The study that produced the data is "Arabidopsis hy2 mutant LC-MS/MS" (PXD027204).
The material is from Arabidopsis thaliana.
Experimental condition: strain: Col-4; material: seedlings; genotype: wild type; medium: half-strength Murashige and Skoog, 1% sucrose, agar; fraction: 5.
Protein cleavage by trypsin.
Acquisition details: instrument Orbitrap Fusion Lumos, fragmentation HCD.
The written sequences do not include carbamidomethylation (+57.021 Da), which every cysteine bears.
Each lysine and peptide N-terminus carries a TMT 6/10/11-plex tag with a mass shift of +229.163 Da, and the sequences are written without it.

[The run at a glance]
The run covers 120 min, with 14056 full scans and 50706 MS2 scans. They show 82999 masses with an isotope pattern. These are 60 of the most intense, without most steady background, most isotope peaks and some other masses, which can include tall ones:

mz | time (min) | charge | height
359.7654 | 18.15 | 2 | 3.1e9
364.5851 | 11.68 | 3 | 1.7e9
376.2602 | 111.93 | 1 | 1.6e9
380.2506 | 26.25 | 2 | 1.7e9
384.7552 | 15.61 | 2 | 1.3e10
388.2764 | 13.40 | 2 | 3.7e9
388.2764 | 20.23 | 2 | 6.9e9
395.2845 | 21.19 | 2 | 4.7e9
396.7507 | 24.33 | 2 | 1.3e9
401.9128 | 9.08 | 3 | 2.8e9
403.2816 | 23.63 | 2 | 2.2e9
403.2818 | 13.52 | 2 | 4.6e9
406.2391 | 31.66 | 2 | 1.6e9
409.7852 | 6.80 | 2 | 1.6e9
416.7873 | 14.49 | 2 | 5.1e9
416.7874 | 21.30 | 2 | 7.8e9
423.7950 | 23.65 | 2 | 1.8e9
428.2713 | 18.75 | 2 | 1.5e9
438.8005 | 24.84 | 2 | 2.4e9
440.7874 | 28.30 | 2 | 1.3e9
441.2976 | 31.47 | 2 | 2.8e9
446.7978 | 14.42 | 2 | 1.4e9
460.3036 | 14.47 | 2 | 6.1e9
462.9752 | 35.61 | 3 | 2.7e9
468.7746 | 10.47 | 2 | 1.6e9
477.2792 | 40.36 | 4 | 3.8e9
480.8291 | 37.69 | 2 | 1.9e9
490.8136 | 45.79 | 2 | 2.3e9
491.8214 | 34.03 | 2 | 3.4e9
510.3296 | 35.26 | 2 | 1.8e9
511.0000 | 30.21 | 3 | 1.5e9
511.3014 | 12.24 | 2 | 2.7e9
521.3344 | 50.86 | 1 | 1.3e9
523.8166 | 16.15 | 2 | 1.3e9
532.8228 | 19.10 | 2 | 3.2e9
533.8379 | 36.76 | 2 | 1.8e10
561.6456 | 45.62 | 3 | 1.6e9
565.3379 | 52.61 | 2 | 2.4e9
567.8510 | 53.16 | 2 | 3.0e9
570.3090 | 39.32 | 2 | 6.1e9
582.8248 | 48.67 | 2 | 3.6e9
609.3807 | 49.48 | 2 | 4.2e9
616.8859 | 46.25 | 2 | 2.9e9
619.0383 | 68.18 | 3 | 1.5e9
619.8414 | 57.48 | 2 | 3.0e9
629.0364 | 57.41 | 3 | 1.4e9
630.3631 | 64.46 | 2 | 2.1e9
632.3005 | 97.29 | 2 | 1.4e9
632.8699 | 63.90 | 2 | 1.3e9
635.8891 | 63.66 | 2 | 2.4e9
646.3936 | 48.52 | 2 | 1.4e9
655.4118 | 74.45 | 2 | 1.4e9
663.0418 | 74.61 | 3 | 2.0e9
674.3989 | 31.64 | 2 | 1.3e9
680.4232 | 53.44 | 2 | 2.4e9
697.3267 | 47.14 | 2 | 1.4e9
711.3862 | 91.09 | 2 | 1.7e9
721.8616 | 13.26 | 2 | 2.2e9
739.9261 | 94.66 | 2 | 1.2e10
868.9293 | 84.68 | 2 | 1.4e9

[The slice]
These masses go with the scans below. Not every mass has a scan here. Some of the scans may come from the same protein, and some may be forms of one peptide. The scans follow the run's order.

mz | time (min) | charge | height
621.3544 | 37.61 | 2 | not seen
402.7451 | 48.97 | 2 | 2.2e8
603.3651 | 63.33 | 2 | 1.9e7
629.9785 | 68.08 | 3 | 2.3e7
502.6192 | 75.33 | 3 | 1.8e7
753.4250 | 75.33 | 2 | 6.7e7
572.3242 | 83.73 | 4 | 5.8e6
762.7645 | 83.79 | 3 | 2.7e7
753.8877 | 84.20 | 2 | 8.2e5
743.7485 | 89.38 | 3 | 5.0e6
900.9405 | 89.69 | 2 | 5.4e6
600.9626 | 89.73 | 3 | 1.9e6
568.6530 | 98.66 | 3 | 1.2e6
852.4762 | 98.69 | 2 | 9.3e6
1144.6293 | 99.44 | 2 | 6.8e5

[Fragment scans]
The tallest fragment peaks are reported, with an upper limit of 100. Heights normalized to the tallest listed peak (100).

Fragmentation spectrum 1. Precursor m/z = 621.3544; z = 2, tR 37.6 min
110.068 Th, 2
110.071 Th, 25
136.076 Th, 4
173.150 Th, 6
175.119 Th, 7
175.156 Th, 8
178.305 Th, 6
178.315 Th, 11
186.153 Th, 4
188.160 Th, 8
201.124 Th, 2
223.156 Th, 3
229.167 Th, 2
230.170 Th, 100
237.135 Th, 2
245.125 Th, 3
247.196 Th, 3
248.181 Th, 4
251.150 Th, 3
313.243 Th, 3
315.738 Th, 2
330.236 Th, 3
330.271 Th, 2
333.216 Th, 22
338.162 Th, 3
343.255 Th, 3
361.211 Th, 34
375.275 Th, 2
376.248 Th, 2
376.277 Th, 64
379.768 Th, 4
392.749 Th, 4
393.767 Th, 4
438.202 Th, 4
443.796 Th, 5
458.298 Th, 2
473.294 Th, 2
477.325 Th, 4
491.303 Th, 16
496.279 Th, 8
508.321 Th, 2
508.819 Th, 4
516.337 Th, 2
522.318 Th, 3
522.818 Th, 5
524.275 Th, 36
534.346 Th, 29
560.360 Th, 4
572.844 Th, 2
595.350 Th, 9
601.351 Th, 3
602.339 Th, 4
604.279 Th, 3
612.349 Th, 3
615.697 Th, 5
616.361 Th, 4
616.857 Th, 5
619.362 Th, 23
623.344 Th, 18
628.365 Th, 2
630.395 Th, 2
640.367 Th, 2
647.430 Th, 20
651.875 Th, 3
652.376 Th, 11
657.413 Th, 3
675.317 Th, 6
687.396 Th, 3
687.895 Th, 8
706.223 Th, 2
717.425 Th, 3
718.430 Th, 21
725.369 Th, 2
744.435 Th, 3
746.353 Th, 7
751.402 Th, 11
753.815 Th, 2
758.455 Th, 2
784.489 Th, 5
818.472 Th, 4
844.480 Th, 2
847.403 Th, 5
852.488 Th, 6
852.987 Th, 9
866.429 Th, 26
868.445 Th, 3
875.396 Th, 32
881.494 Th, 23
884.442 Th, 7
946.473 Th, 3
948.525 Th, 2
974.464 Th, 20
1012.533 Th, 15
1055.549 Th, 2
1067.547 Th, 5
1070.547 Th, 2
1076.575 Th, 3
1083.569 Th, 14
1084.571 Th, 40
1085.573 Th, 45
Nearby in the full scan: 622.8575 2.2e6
Identified fragments: nothing assigned
Possible sequences: unidentified

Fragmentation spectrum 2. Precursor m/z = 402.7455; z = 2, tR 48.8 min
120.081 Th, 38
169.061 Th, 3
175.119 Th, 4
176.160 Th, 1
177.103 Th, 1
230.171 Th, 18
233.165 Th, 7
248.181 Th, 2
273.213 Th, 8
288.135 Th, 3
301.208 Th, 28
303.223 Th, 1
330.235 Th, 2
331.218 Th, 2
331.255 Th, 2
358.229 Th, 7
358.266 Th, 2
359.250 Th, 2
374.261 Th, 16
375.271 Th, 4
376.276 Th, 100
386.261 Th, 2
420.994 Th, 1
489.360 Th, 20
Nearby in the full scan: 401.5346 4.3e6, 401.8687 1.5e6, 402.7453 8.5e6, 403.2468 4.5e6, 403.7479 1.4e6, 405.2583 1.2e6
Identified fragments: nothing assigned
Possible sequences: no peptide assigned

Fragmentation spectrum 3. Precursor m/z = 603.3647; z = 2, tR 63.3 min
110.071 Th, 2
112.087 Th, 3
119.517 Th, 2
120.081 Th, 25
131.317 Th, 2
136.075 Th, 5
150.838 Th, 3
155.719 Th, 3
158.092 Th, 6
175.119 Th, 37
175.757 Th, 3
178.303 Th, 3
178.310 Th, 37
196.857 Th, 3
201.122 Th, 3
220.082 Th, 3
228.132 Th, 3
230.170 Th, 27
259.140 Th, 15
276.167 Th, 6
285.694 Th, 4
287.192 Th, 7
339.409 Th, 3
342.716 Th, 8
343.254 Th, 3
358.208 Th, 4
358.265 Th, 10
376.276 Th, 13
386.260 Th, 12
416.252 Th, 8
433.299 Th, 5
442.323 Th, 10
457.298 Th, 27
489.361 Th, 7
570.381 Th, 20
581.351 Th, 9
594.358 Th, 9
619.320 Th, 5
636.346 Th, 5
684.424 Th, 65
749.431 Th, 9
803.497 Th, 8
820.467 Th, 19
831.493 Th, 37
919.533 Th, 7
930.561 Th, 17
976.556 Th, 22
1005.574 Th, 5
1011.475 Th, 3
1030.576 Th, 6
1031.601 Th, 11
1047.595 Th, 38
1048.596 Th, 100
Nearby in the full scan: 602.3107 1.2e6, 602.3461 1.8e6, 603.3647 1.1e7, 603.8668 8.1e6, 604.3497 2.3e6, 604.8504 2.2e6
Identified fragments: 175.119 -> y1 +R; 276.167 -> y2 +T; 636.346 -> y5 +NFV; 749.431 -> y6 +I; 820.467 -> y7 +A; 919.533 -> y8 +V; 287.192 -> b1 +G; 386.260 -> b2 +V; 457.298 -> b3 +A; 570.381 -> b4 +I; 684.424 -> b5 +N; 831.493 -> b6 +F; 930.561 -> b7 +V; 1031.601 -> b8 +T; 158.092 -> y1-NH3; 259.140 -> y2-NH3; 358.208 -> y3-NH3; 619.320 -> y5-NH3; 358.265 -> a2; 803.497 -> a6; 594.358 -> precursor-H2O++; 201.122 -> int(VT); 228.132 -> int(IN); 112.087 -> imm R-NH3; 120.081 -> imm F; 230.170 -> tag ion
Possible sequences:
1. GVAINFVTR | 99%
Protein: Eukaryotic initiation factor 4A-1 (EIF4A1, P41376)

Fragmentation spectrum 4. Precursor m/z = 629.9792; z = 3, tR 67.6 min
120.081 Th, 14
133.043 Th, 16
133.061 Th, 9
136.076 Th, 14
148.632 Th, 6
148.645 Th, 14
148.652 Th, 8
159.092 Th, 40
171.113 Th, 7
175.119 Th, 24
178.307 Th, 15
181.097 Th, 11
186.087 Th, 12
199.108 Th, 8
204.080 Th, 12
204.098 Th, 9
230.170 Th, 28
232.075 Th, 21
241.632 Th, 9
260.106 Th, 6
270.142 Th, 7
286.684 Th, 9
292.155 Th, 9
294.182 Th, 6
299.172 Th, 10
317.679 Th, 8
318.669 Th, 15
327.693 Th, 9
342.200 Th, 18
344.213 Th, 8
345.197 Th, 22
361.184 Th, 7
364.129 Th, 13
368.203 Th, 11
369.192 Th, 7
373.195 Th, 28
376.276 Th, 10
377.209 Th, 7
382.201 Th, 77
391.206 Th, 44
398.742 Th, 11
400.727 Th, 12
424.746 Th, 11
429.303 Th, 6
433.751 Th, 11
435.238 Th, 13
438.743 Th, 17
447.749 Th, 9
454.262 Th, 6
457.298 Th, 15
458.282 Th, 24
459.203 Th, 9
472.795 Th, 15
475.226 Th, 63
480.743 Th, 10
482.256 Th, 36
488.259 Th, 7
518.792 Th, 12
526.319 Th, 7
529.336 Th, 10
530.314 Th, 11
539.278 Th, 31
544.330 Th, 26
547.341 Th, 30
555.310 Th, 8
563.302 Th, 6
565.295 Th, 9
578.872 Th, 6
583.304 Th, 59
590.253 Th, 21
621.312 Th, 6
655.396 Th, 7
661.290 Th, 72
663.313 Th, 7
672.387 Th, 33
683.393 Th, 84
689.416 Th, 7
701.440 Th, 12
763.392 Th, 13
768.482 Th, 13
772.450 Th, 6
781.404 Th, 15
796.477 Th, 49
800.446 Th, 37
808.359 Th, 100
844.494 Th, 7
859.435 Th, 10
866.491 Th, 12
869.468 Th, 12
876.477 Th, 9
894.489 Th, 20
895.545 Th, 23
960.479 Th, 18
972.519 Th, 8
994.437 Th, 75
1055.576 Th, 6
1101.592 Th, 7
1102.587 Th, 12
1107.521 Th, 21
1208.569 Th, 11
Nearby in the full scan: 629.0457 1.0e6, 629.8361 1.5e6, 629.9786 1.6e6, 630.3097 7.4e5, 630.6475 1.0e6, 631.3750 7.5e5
Identified fragments: 175.119 -> y1 +R; 361.184 -> y3 +GE; 181.097 -> y3++; 475.226 -> y4 +N; 590.253 -> y5 +D; 661.290 -> y6 +A; 808.359 -> y7 +F; 994.437 -> y8 +W; 1107.521 -> y9 +L; 1208.569 -> y10 +T; 345.197 -> b1 +D; 482.256 -> b2 +H; 241.632 -> b2++; 583.304 -> b3 +T; 292.155 -> b3++; 781.404 -> b5 +PT; 391.206 -> b5++; 894.489 -> b6 +L; 447.749 -> b6++; 565.295 -> b3-H2O; 763.392 -> b5-H2O; 382.201 -> b5-H2O++; 876.477 -> b6-H2O; 438.743 -> b6-H2O++; 454.262 -> a2; 555.310 -> a3; 866.491 -> a6; 171.113 -> int(TP-CO); 199.108 -> int(TP); 120.081 -> imm F; 159.092 -> imm W; 230.170 -> tag ion
Possible sequences:
1. DHTPTLWFADNGER | 99%
Protein: Eukaryotic translation initiation factor 3 subunit I (TIF3I1, Q38884)

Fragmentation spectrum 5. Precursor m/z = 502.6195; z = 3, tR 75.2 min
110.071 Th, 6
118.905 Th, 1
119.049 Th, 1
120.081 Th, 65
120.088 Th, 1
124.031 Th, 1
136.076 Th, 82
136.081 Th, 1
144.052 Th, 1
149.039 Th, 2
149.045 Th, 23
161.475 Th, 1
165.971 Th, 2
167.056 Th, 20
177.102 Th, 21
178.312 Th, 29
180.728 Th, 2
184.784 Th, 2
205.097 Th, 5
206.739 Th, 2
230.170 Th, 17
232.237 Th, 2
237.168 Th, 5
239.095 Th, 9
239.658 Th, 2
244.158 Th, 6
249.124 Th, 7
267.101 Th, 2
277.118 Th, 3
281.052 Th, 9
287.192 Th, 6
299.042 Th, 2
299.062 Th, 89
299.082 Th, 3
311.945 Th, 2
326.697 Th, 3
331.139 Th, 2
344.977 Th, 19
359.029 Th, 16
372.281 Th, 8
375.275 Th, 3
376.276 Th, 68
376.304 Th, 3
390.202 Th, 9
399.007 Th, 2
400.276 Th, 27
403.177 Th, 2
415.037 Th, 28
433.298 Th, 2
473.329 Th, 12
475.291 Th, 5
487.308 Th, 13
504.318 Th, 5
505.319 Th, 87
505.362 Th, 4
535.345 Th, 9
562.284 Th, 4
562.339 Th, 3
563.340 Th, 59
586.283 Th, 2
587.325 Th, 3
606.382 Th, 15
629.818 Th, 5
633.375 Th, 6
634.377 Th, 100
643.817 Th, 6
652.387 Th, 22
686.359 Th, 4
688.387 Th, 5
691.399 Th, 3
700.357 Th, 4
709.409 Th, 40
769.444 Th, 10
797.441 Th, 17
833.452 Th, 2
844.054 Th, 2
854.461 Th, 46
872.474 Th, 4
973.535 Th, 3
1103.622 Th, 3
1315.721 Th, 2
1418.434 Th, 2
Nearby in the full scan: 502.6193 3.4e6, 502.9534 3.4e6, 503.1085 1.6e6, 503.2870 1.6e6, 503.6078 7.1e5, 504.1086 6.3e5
Identified fragments: 376.276 -> y1 +K; 505.319 -> y2 +E; 652.387 -> y3 +F; 326.697 -> y3++; 709.409 -> y4 +G; 872.474 -> y5 +Y; 287.192 -> b1 +G; 400.276 -> b2 +I; 563.340 -> b3 +Y; 634.377 -> b4 +A; 797.441 -> b5 +Y; 854.461 -> b6 +G; 487.308 -> y2-H2O; 244.158 -> y2-H2O++; 691.399 -> y4-H2O; 372.281 -> a2; 535.345 -> a3; 606.382 -> a4; 769.444 -> a5; 177.102 -> int(GF-CO); 205.097 -> int(GF); 249.124 -> int(FE-CO); 277.118 -> int(FE); 120.081 -> imm F; 136.076 -> imm Y; 230.170 -> tag ion
Possible sequences:
1. GIYAYGFEK | 99%
Protein: Eukaryotic initiation factor 4A-1 (EIF4A1, P41376) (or a close relative)

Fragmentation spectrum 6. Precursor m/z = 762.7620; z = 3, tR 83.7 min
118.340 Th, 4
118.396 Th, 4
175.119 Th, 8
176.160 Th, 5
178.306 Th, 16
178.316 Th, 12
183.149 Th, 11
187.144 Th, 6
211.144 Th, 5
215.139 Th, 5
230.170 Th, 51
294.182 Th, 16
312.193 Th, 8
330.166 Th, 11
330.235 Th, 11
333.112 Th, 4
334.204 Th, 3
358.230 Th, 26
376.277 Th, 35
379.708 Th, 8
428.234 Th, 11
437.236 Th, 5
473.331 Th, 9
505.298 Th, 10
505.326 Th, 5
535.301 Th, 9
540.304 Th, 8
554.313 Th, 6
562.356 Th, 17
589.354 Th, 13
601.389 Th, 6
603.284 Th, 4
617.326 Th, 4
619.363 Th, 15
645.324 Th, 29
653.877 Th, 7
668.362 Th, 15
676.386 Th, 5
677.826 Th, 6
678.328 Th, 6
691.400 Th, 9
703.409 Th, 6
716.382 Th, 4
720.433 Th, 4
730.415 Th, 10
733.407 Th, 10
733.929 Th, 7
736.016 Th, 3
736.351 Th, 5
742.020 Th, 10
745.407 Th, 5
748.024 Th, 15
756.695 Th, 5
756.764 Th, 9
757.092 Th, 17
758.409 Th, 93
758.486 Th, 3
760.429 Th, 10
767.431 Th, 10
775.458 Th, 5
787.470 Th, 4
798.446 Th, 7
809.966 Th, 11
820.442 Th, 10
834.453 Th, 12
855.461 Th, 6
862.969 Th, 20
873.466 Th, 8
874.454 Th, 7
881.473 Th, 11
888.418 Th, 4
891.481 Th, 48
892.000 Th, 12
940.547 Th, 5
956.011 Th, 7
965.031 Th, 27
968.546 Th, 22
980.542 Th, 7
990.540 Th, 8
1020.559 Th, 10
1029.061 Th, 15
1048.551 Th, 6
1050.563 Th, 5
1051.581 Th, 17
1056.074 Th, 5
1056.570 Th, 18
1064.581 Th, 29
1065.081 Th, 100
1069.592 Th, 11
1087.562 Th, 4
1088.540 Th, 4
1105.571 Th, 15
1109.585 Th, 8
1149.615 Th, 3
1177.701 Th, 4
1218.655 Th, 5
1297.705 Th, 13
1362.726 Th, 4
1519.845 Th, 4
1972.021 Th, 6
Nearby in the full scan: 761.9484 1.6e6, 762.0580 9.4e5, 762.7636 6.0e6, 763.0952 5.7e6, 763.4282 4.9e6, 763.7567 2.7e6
Identified fragments: 376.277 -> y1 +K; 562.356 -> y2 +W; 691.400 -> y3 +E; 820.442 -> y4 +E; 1177.701 -> y5 +K; 589.354 -> y5++; 653.877 -> y6++ +E; 703.409 -> y7++ +V; 1519.845 -> y8 +N; 760.429 -> y8++; 809.966 -> y9++ +V; 965.031 -> y11++ +FY; 358.230 -> b1 +Q; 505.298 -> b2 +F; 668.362 -> b3 +Y; 767.431 -> b4 +V; 881.473 -> b5 +N; 980.542 -> b6 +V; 1109.585 -> b7 +E; 733.929 -> b8++ +K; 798.446 -> b9++ +E; 862.969 -> b10++ +E; 956.011 -> b11++ +W; 330.235 -> a1; 756.764 -> precursor-H2O+++; 757.092 -> precursor-NH3+++; 230.170 -> tag ion
Possible sequences:
1. QFYVNVEKEEWK | 99%
Protein: Eukaryotic initiation factor 4A-1 (EIF4A1, P41376)

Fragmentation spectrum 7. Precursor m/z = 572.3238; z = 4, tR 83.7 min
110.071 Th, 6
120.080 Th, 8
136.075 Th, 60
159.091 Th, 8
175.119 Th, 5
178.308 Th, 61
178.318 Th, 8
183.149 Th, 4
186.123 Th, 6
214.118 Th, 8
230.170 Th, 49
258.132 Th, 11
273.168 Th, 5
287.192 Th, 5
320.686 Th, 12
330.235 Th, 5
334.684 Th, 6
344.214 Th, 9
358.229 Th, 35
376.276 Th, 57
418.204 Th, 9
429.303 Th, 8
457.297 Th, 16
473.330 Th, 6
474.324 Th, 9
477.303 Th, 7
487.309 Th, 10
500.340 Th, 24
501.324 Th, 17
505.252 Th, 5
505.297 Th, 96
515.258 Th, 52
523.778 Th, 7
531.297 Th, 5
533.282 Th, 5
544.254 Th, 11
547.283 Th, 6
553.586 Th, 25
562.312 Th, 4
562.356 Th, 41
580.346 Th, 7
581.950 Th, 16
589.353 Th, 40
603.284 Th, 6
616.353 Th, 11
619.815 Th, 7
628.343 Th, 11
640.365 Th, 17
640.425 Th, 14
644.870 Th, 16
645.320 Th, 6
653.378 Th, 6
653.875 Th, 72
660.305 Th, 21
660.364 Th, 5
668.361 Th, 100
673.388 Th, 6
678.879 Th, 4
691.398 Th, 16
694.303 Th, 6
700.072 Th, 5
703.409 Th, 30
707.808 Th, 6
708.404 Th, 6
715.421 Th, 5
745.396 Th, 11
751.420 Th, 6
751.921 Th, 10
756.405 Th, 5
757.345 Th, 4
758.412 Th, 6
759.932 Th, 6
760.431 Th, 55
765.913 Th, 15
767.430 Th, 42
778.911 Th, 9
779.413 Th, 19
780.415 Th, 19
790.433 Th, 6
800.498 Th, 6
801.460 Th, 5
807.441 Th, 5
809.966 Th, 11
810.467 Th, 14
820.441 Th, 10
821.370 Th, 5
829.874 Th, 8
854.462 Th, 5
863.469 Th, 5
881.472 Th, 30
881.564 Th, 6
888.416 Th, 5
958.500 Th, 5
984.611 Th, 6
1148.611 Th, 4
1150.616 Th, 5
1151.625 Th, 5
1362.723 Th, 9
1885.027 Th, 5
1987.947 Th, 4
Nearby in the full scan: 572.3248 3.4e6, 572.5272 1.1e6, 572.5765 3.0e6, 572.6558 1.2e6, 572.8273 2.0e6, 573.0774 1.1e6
Same neutral mass as scan 6, at another charge and at about the same time. Recurring here: that scan's y2, y3, y4, y5++, y6++, y7++, y8++ and y9++.
Identified fragments: 376.276 -> y1 +K; 562.356 -> y2 +W; 691.398 -> y3 +E; 820.441 -> y4 +E; 589.353 -> y5++ +K; 653.875 -> y6++ +E; 703.409 -> y7++ +V; 760.431 -> y8++ +N; 809.966 -> y9++ +V; 358.229 -> b1 +Q; 505.297 -> b2 +F; 668.361 -> b3 +Y; 767.430 -> b4 +V; 881.472 -> b5 +N; 273.168 -> y2-NH3++; 673.388 -> y3-H2O; 580.346 -> y5-H2O++; 644.870 -> y6-H2O++; 751.420 -> y8-H2O++; 751.921 -> y8-NH3++; 863.469 -> b5-H2O; 854.462 -> b10-NH3++; 330.235 -> a1; 477.303 -> a2; 640.365 -> a3; 186.123 -> int(VN-CO); 214.118 -> int(VN); 487.309 -> int(EK); 616.353 -> int(EKE); 715.421 -> int(VEKE); 745.396 -> int(EKEE); 120.080 -> imm F; 136.075 -> imm Y; 159.091 -> imm W; 230.170 -> tag ion; 810.467 -> y9++ isotope
Possible sequences:
1. QFYVNVEKEEWK | 99%
Protein: Eukaryotic initiation factor 4A-1 (EIF4A1, P41376)

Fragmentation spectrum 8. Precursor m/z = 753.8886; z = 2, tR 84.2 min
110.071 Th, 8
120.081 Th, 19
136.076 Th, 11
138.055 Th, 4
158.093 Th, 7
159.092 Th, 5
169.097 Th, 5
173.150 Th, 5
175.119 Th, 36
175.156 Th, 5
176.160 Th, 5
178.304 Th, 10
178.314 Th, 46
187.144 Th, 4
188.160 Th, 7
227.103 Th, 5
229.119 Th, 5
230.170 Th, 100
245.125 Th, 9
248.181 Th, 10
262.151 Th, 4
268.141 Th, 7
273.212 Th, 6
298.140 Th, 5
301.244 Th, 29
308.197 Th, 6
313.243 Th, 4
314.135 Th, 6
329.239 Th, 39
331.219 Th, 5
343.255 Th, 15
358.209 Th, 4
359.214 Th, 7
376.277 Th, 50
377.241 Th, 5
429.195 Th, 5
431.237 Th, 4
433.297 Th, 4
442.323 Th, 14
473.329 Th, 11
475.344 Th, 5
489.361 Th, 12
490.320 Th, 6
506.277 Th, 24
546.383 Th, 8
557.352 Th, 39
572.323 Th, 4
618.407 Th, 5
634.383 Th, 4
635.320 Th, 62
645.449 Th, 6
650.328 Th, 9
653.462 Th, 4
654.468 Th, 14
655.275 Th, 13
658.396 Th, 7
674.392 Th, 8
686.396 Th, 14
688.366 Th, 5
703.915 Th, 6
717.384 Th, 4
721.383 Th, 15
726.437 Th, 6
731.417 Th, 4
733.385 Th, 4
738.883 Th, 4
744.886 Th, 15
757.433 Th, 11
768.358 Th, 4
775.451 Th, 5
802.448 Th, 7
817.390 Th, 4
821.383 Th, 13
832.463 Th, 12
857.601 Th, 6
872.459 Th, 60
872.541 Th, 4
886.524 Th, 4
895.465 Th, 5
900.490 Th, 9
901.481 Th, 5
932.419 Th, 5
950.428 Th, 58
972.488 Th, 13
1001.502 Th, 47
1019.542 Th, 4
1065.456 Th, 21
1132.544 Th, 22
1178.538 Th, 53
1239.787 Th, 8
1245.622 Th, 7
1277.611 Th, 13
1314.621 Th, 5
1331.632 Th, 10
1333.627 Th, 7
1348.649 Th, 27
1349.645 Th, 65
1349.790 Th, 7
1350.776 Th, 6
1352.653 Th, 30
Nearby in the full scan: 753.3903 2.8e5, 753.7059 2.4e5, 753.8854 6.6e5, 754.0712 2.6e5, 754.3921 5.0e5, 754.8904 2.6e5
Identified fragments: 175.119 -> y1 +R; 262.151 -> y2 +S; 506.277 -> y4 +ML; 635.320 -> y5 +E; 821.383 -> y7 +AD; 950.428 -> y8 +E; 1065.456 -> y9 +D; 1178.538 -> y10 +L; 329.239 -> b1 +V; 442.323 -> b2 +L; 557.352 -> b3 +D; 686.396 -> b4 +E; 757.433 -> b5 +A; 872.459 -> b6 +D; 1001.502 -> b7 +E; 1132.544 -> b8 +M; 1245.622 -> b9 +L; 158.093 -> y1-NH3; 245.125 -> y2-NH3; 358.209 -> y3-NH3; 932.419 -> y8-H2O; 301.244 -> a1; 658.396 -> a4; 744.886 -> precursor-H2O++; 229.119 -> int(LD); 230.170 -> tag ion
Possible sequences:
1. VLDEADEMLSR | 99%
Protein: Eukaryotic initiation factor 4A-1 (EIF4A1, P41376) (or a close relative)

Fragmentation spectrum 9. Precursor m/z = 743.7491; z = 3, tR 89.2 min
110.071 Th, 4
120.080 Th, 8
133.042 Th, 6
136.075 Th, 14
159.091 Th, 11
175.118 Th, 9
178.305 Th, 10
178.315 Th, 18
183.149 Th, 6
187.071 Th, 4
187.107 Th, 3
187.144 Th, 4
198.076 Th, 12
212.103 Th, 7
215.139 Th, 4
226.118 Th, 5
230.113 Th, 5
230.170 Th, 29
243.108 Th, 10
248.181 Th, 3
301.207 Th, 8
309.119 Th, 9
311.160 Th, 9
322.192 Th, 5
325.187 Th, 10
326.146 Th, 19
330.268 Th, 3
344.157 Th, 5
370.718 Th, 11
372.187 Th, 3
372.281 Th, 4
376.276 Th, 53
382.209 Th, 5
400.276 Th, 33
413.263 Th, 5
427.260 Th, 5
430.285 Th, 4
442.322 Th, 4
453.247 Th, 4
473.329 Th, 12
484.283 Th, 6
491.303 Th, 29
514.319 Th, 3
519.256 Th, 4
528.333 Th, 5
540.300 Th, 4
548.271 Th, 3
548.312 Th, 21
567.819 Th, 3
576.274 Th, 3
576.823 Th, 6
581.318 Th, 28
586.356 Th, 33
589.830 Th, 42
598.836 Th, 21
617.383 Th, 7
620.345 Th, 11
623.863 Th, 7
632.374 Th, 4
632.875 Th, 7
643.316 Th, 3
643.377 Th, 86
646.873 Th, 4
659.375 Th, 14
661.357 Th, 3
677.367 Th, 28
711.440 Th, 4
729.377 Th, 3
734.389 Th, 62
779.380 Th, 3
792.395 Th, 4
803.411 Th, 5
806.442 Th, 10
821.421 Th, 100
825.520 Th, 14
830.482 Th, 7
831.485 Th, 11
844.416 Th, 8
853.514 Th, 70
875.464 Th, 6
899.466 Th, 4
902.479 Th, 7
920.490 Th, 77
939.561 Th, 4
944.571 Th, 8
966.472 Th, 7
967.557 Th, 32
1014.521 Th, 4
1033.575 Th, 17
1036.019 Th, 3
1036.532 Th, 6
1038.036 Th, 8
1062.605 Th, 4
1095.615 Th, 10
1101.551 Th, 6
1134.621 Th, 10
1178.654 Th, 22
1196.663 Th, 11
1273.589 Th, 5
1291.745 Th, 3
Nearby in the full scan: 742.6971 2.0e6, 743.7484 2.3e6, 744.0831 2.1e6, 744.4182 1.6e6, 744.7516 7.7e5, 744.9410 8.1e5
Identified fragments: 376.276 -> y1 +K; 491.303 -> y2 +D; 620.345 -> y3 +E; 677.367 -> y4 +G; 734.389 -> y5 +G; 821.421 -> y6 +S; 920.490 -> y7 +V; 1033.575 -> y8 +I; 1134.621 -> y9 +T; 567.819 -> y9++; 301.207 -> b1 +A; 400.276 -> b2 +V; 586.356 -> b3 +W; 643.377 -> b4 +G; 853.514 -> b6 +PL; 967.557 -> b7 +N; 1095.615 -> b8 +Q; 1196.663 -> b9 +T; 803.411 -> y6-H2O; 902.479 -> y7-H2O; 1178.654 -> b9-H2O; 1291.745 -> b10-H2O; 372.281 -> a2; 825.520 -> a6; 939.561 -> a7; 187.071 -> int(GE); 187.107 -> int(VS); 187.144 -> int(TI-CO); 212.103 -> int(QT-H2O); 215.139 -> int(TI); 230.113 -> int(QT); 243.108 -> int(NQ); 325.187 -> int(PLN); 326.146 -> int(NQT-H2O); 344.157 -> int(NQT); 382.209 -> int(GPLN); 453.247 -> int(PLNQ); 159.091 -> imm W; 230.170 -> tag ion
Possible sequences:
1. AVWGPLNQTIVSGGEDK | 99%
Protein: Eukaryotic translation initiation factor 3 subunit I (TIF3I1, Q38884)
Further peaks fit a co-eluting peptide: QIGMFCYSGLTPEQVDR, charge 3, m/z 744.03; its peaks: 175.118 -> y1; 528.333 -> b3; 659.375 -> b4; 806.442 -> b5; 844.416 -> y7; 966.472 -> b6; 1014.521 -> y9; 1101.551 -> y10; 1273.589 -> b9

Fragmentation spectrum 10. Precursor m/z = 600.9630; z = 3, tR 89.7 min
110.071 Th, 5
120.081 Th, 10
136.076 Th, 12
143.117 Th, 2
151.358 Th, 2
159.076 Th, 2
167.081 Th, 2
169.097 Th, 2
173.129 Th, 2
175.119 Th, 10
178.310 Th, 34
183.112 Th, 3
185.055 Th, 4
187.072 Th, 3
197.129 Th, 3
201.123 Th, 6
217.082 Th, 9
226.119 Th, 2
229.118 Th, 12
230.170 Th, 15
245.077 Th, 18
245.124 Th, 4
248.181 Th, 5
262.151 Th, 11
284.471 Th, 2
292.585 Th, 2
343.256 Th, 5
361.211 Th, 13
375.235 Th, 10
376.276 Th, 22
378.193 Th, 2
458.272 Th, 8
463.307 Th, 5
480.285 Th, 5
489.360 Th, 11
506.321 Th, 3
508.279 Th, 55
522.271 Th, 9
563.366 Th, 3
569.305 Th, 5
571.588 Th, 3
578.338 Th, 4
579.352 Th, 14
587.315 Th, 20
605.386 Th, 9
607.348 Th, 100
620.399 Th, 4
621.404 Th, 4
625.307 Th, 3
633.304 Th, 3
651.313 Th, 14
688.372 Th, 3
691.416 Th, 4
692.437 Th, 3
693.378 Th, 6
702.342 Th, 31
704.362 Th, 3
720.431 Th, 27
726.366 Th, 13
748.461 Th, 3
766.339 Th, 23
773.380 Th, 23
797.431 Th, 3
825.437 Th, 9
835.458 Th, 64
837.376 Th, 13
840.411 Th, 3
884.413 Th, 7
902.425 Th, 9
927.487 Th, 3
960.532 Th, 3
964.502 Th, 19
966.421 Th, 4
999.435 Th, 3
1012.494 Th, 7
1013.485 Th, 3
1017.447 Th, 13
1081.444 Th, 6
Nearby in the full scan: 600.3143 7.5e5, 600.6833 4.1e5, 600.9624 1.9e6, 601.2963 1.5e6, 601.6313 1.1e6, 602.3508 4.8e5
Identified fragments: 175.119 -> y1 +R; 262.151 -> y2 +S; 375.235 -> y3 +L; 522.271 -> y4 +M[Oxidation]; 651.313 -> y5 +E; 766.339 -> y6 +D; 837.376 -> y7 +A; 966.421 -> y8 +E; 1081.444 -> y9 +D; 361.211 -> b1 +M; 508.279 -> b2 +F; 607.348 -> b3 +V; 720.431 -> b4 +L; 835.458 -> b5 +D; 964.502 -> b6 +E; 245.124 -> y2-NH3; 458.272 -> y4-CH4SO; 587.315 -> y5-CH4SO; 633.304 -> y5-H2O; 702.342 -> y6-CH4SO; 773.380 -> y7-CH4SO; 902.425 -> y8-CH4SO; 1017.447 -> y9-CH4SO; 480.285 -> a2; 579.352 -> a3; 692.437 -> a4; 159.076 -> int(AD-CO); 173.129 -> int(LS-CO); 183.112 -> int(LS-H2O); 187.072 -> int(AD); 201.123 -> int(LS); 217.082 -> int(DE-CO); 229.118 -> int(LD); 245.077 -> int(DE); 120.081 -> imm F; 230.170 -> tag ion
Possible sequences:
1. MFVLDEADEM[Oxidation]LSR | 99%
Protein: Eukaryotic initiation factor 4A-1 (EIF4A1, P41376) (or a close relative)

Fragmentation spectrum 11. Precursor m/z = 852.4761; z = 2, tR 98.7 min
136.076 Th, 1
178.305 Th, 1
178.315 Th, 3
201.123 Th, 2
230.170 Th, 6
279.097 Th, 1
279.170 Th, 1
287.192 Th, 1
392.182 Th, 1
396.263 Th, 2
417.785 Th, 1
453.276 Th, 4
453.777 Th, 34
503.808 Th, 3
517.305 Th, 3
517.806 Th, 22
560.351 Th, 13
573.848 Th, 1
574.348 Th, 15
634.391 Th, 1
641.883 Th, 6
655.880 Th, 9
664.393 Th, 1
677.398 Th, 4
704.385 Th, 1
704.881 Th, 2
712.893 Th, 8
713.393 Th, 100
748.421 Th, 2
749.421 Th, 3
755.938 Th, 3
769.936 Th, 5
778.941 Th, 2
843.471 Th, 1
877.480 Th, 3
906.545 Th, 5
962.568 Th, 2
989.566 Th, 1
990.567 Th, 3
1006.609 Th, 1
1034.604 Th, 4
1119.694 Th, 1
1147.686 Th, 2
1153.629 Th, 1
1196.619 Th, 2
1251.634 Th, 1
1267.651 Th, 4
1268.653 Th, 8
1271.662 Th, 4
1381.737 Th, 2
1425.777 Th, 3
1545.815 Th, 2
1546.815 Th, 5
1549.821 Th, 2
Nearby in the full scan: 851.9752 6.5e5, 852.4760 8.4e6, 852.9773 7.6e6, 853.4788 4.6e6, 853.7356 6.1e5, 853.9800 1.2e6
Identified fragments: 279.170 -> y2 +IF; 287.192 -> b1 +G; 906.545 -> b4 +FKD; 1034.604 -> b5 +Q; 517.806 -> b5++; 1147.686 -> b6 +I; 574.348 -> b6++; 655.880 -> b7++ +Y; 1425.777 -> b8 +D; 713.393 -> b8++; 769.936 -> b9++ +I; 704.385 -> b8-H2O++; 704.881 -> b8-NH3++; 1006.609 -> a5; 1119.694 -> a6; 843.471 -> precursor-H2O++; 279.097 -> int(YD); 392.182 -> int(IYD); 748.421 -> int(FKDQ); 136.076 -> imm Y; 230.170 -> tag ion
Possible sequences:
1. GFKDQIYDIF | 99%
Protein: Eukaryotic initiation factor 4A-1 (EIF4A1, P41376) (or a close relative)

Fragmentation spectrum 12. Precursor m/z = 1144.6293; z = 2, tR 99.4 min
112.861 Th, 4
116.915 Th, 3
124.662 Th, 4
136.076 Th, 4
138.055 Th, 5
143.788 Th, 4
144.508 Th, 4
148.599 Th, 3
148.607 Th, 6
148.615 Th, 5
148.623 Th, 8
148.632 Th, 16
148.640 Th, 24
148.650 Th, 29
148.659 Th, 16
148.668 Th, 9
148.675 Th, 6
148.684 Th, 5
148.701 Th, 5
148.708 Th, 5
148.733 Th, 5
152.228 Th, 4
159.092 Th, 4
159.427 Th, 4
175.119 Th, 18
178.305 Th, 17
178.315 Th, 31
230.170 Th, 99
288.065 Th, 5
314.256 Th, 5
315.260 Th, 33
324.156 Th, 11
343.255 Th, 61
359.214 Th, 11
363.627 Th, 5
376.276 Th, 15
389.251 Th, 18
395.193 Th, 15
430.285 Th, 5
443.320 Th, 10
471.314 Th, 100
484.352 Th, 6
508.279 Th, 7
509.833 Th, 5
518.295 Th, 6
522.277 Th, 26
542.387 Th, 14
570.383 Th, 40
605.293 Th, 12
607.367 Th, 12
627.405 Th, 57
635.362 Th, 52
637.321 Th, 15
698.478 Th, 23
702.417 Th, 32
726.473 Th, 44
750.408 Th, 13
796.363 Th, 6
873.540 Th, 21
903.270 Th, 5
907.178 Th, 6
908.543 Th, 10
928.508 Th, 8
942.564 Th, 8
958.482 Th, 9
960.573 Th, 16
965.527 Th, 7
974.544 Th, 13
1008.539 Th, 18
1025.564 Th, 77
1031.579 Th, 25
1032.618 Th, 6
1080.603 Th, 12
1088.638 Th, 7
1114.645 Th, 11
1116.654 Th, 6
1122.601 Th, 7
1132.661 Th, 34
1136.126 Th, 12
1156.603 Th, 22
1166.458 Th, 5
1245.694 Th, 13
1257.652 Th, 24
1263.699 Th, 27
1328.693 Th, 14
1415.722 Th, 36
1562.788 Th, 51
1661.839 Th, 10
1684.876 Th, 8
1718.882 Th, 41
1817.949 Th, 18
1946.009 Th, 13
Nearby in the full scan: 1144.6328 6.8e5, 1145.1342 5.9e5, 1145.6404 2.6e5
Identified fragments: 175.119 -> y1 +R; 389.251 -> y3 +IT; 518.295 -> y4 +E; 702.417 -> y6 +AL; 928.508 -> y8 +PE; 1025.564 -> y9 +P; 1156.603 -> y10 +M; 1257.652 -> y11 +T; 1328.693 -> y12 +A; 1415.722 -> y13 +S; 1562.788 -> y14 +F; 1718.882 -> y16 +GV; 1817.949 -> y17 +V; 1946.009 -> y18 +Q; 343.255 -> b1 +I; 471.314 -> b2 +Q; 570.383 -> b3 +V; 627.405 -> b4 +G; 726.473 -> b5 +V; 873.540 -> b6 +F; 960.573 -> b7 +S; 1132.661 -> b9 +AT; 1263.699 -> b10 +M; 1008.539 -> y9-NH3; 942.564 -> b7-H2O; 1114.645 -> b9-H2O; 1245.694 -> b10-H2O; 315.260 -> a1; 443.320 -> a2; 542.387 -> a3; 698.478 -> a5; 1136.126 -> precursor-NH3++; 324.156 -> int(PPE); 395.193 -> int(PPEA); 508.279 -> int(PPEAL); 637.321 -> int(PPEALE); 230.170 -> tag ion
Possible sequences:
1. IQVGVFSATMPPEALEITR | 99%
Protein: Eukaryotic initiation factor 4A-1 (EIF4A1, P41376) (or a close relative)

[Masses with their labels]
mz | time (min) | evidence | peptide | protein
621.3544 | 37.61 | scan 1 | unlabelled | -
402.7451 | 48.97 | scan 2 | unlabelled | -
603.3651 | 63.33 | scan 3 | GVAINFVTR | EIF4A1
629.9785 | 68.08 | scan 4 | DHTPTLWFADNGER | TIF3I1
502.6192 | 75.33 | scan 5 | GIYAYGFEK | EIF4A1 (or a close relative)
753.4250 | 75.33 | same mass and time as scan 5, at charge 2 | GIYAYGFEK | EIF4A1 (or a close relative)
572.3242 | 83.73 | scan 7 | QFYVNVEKEEWK | EIF4A1
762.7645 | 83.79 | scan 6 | QFYVNVEKEEWK | EIF4A1
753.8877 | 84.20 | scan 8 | VLDEADEMLSR | EIF4A1 (or a close relative)
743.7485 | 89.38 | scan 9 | AVWGPLNQTIVSGGEDK | TIF3I1
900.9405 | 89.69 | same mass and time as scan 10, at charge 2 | MFVLDEADEM[Oxidation]LSR | EIF4A1 (or a close relative)
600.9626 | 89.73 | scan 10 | MFVLDEADEM[Oxidation]LSR | EIF4A1 (or a close relative)
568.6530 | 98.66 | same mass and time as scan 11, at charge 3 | GFKDQIYDIF | EIF4A1 (or a close relative)
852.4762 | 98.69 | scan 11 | GFKDQIYDIF | EIF4A1 (or a close relative)
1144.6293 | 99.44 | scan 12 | IQVGVFSATMPPEALEITR | EIF4A1 (or a close relative)

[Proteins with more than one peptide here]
- Scans 3, 5, 6, 7, 8, 10, 11 and 12: 7 peptides of Eukaryotic initiation factor 4A-1 (EIF4A1, P41376). These scans cover residues 53-61, 184-206, 213-231, 254-265 and 376-384 of its 412 residues. 5 of the peptides could also come from a close relative.
- Scans 4 and 9: 2 peptides of Eukaryotic translation initiation factor 3 subunit I (TIF3I1, Q38884). These scans cover residues 31-44 and 154-170 of its 328 residues.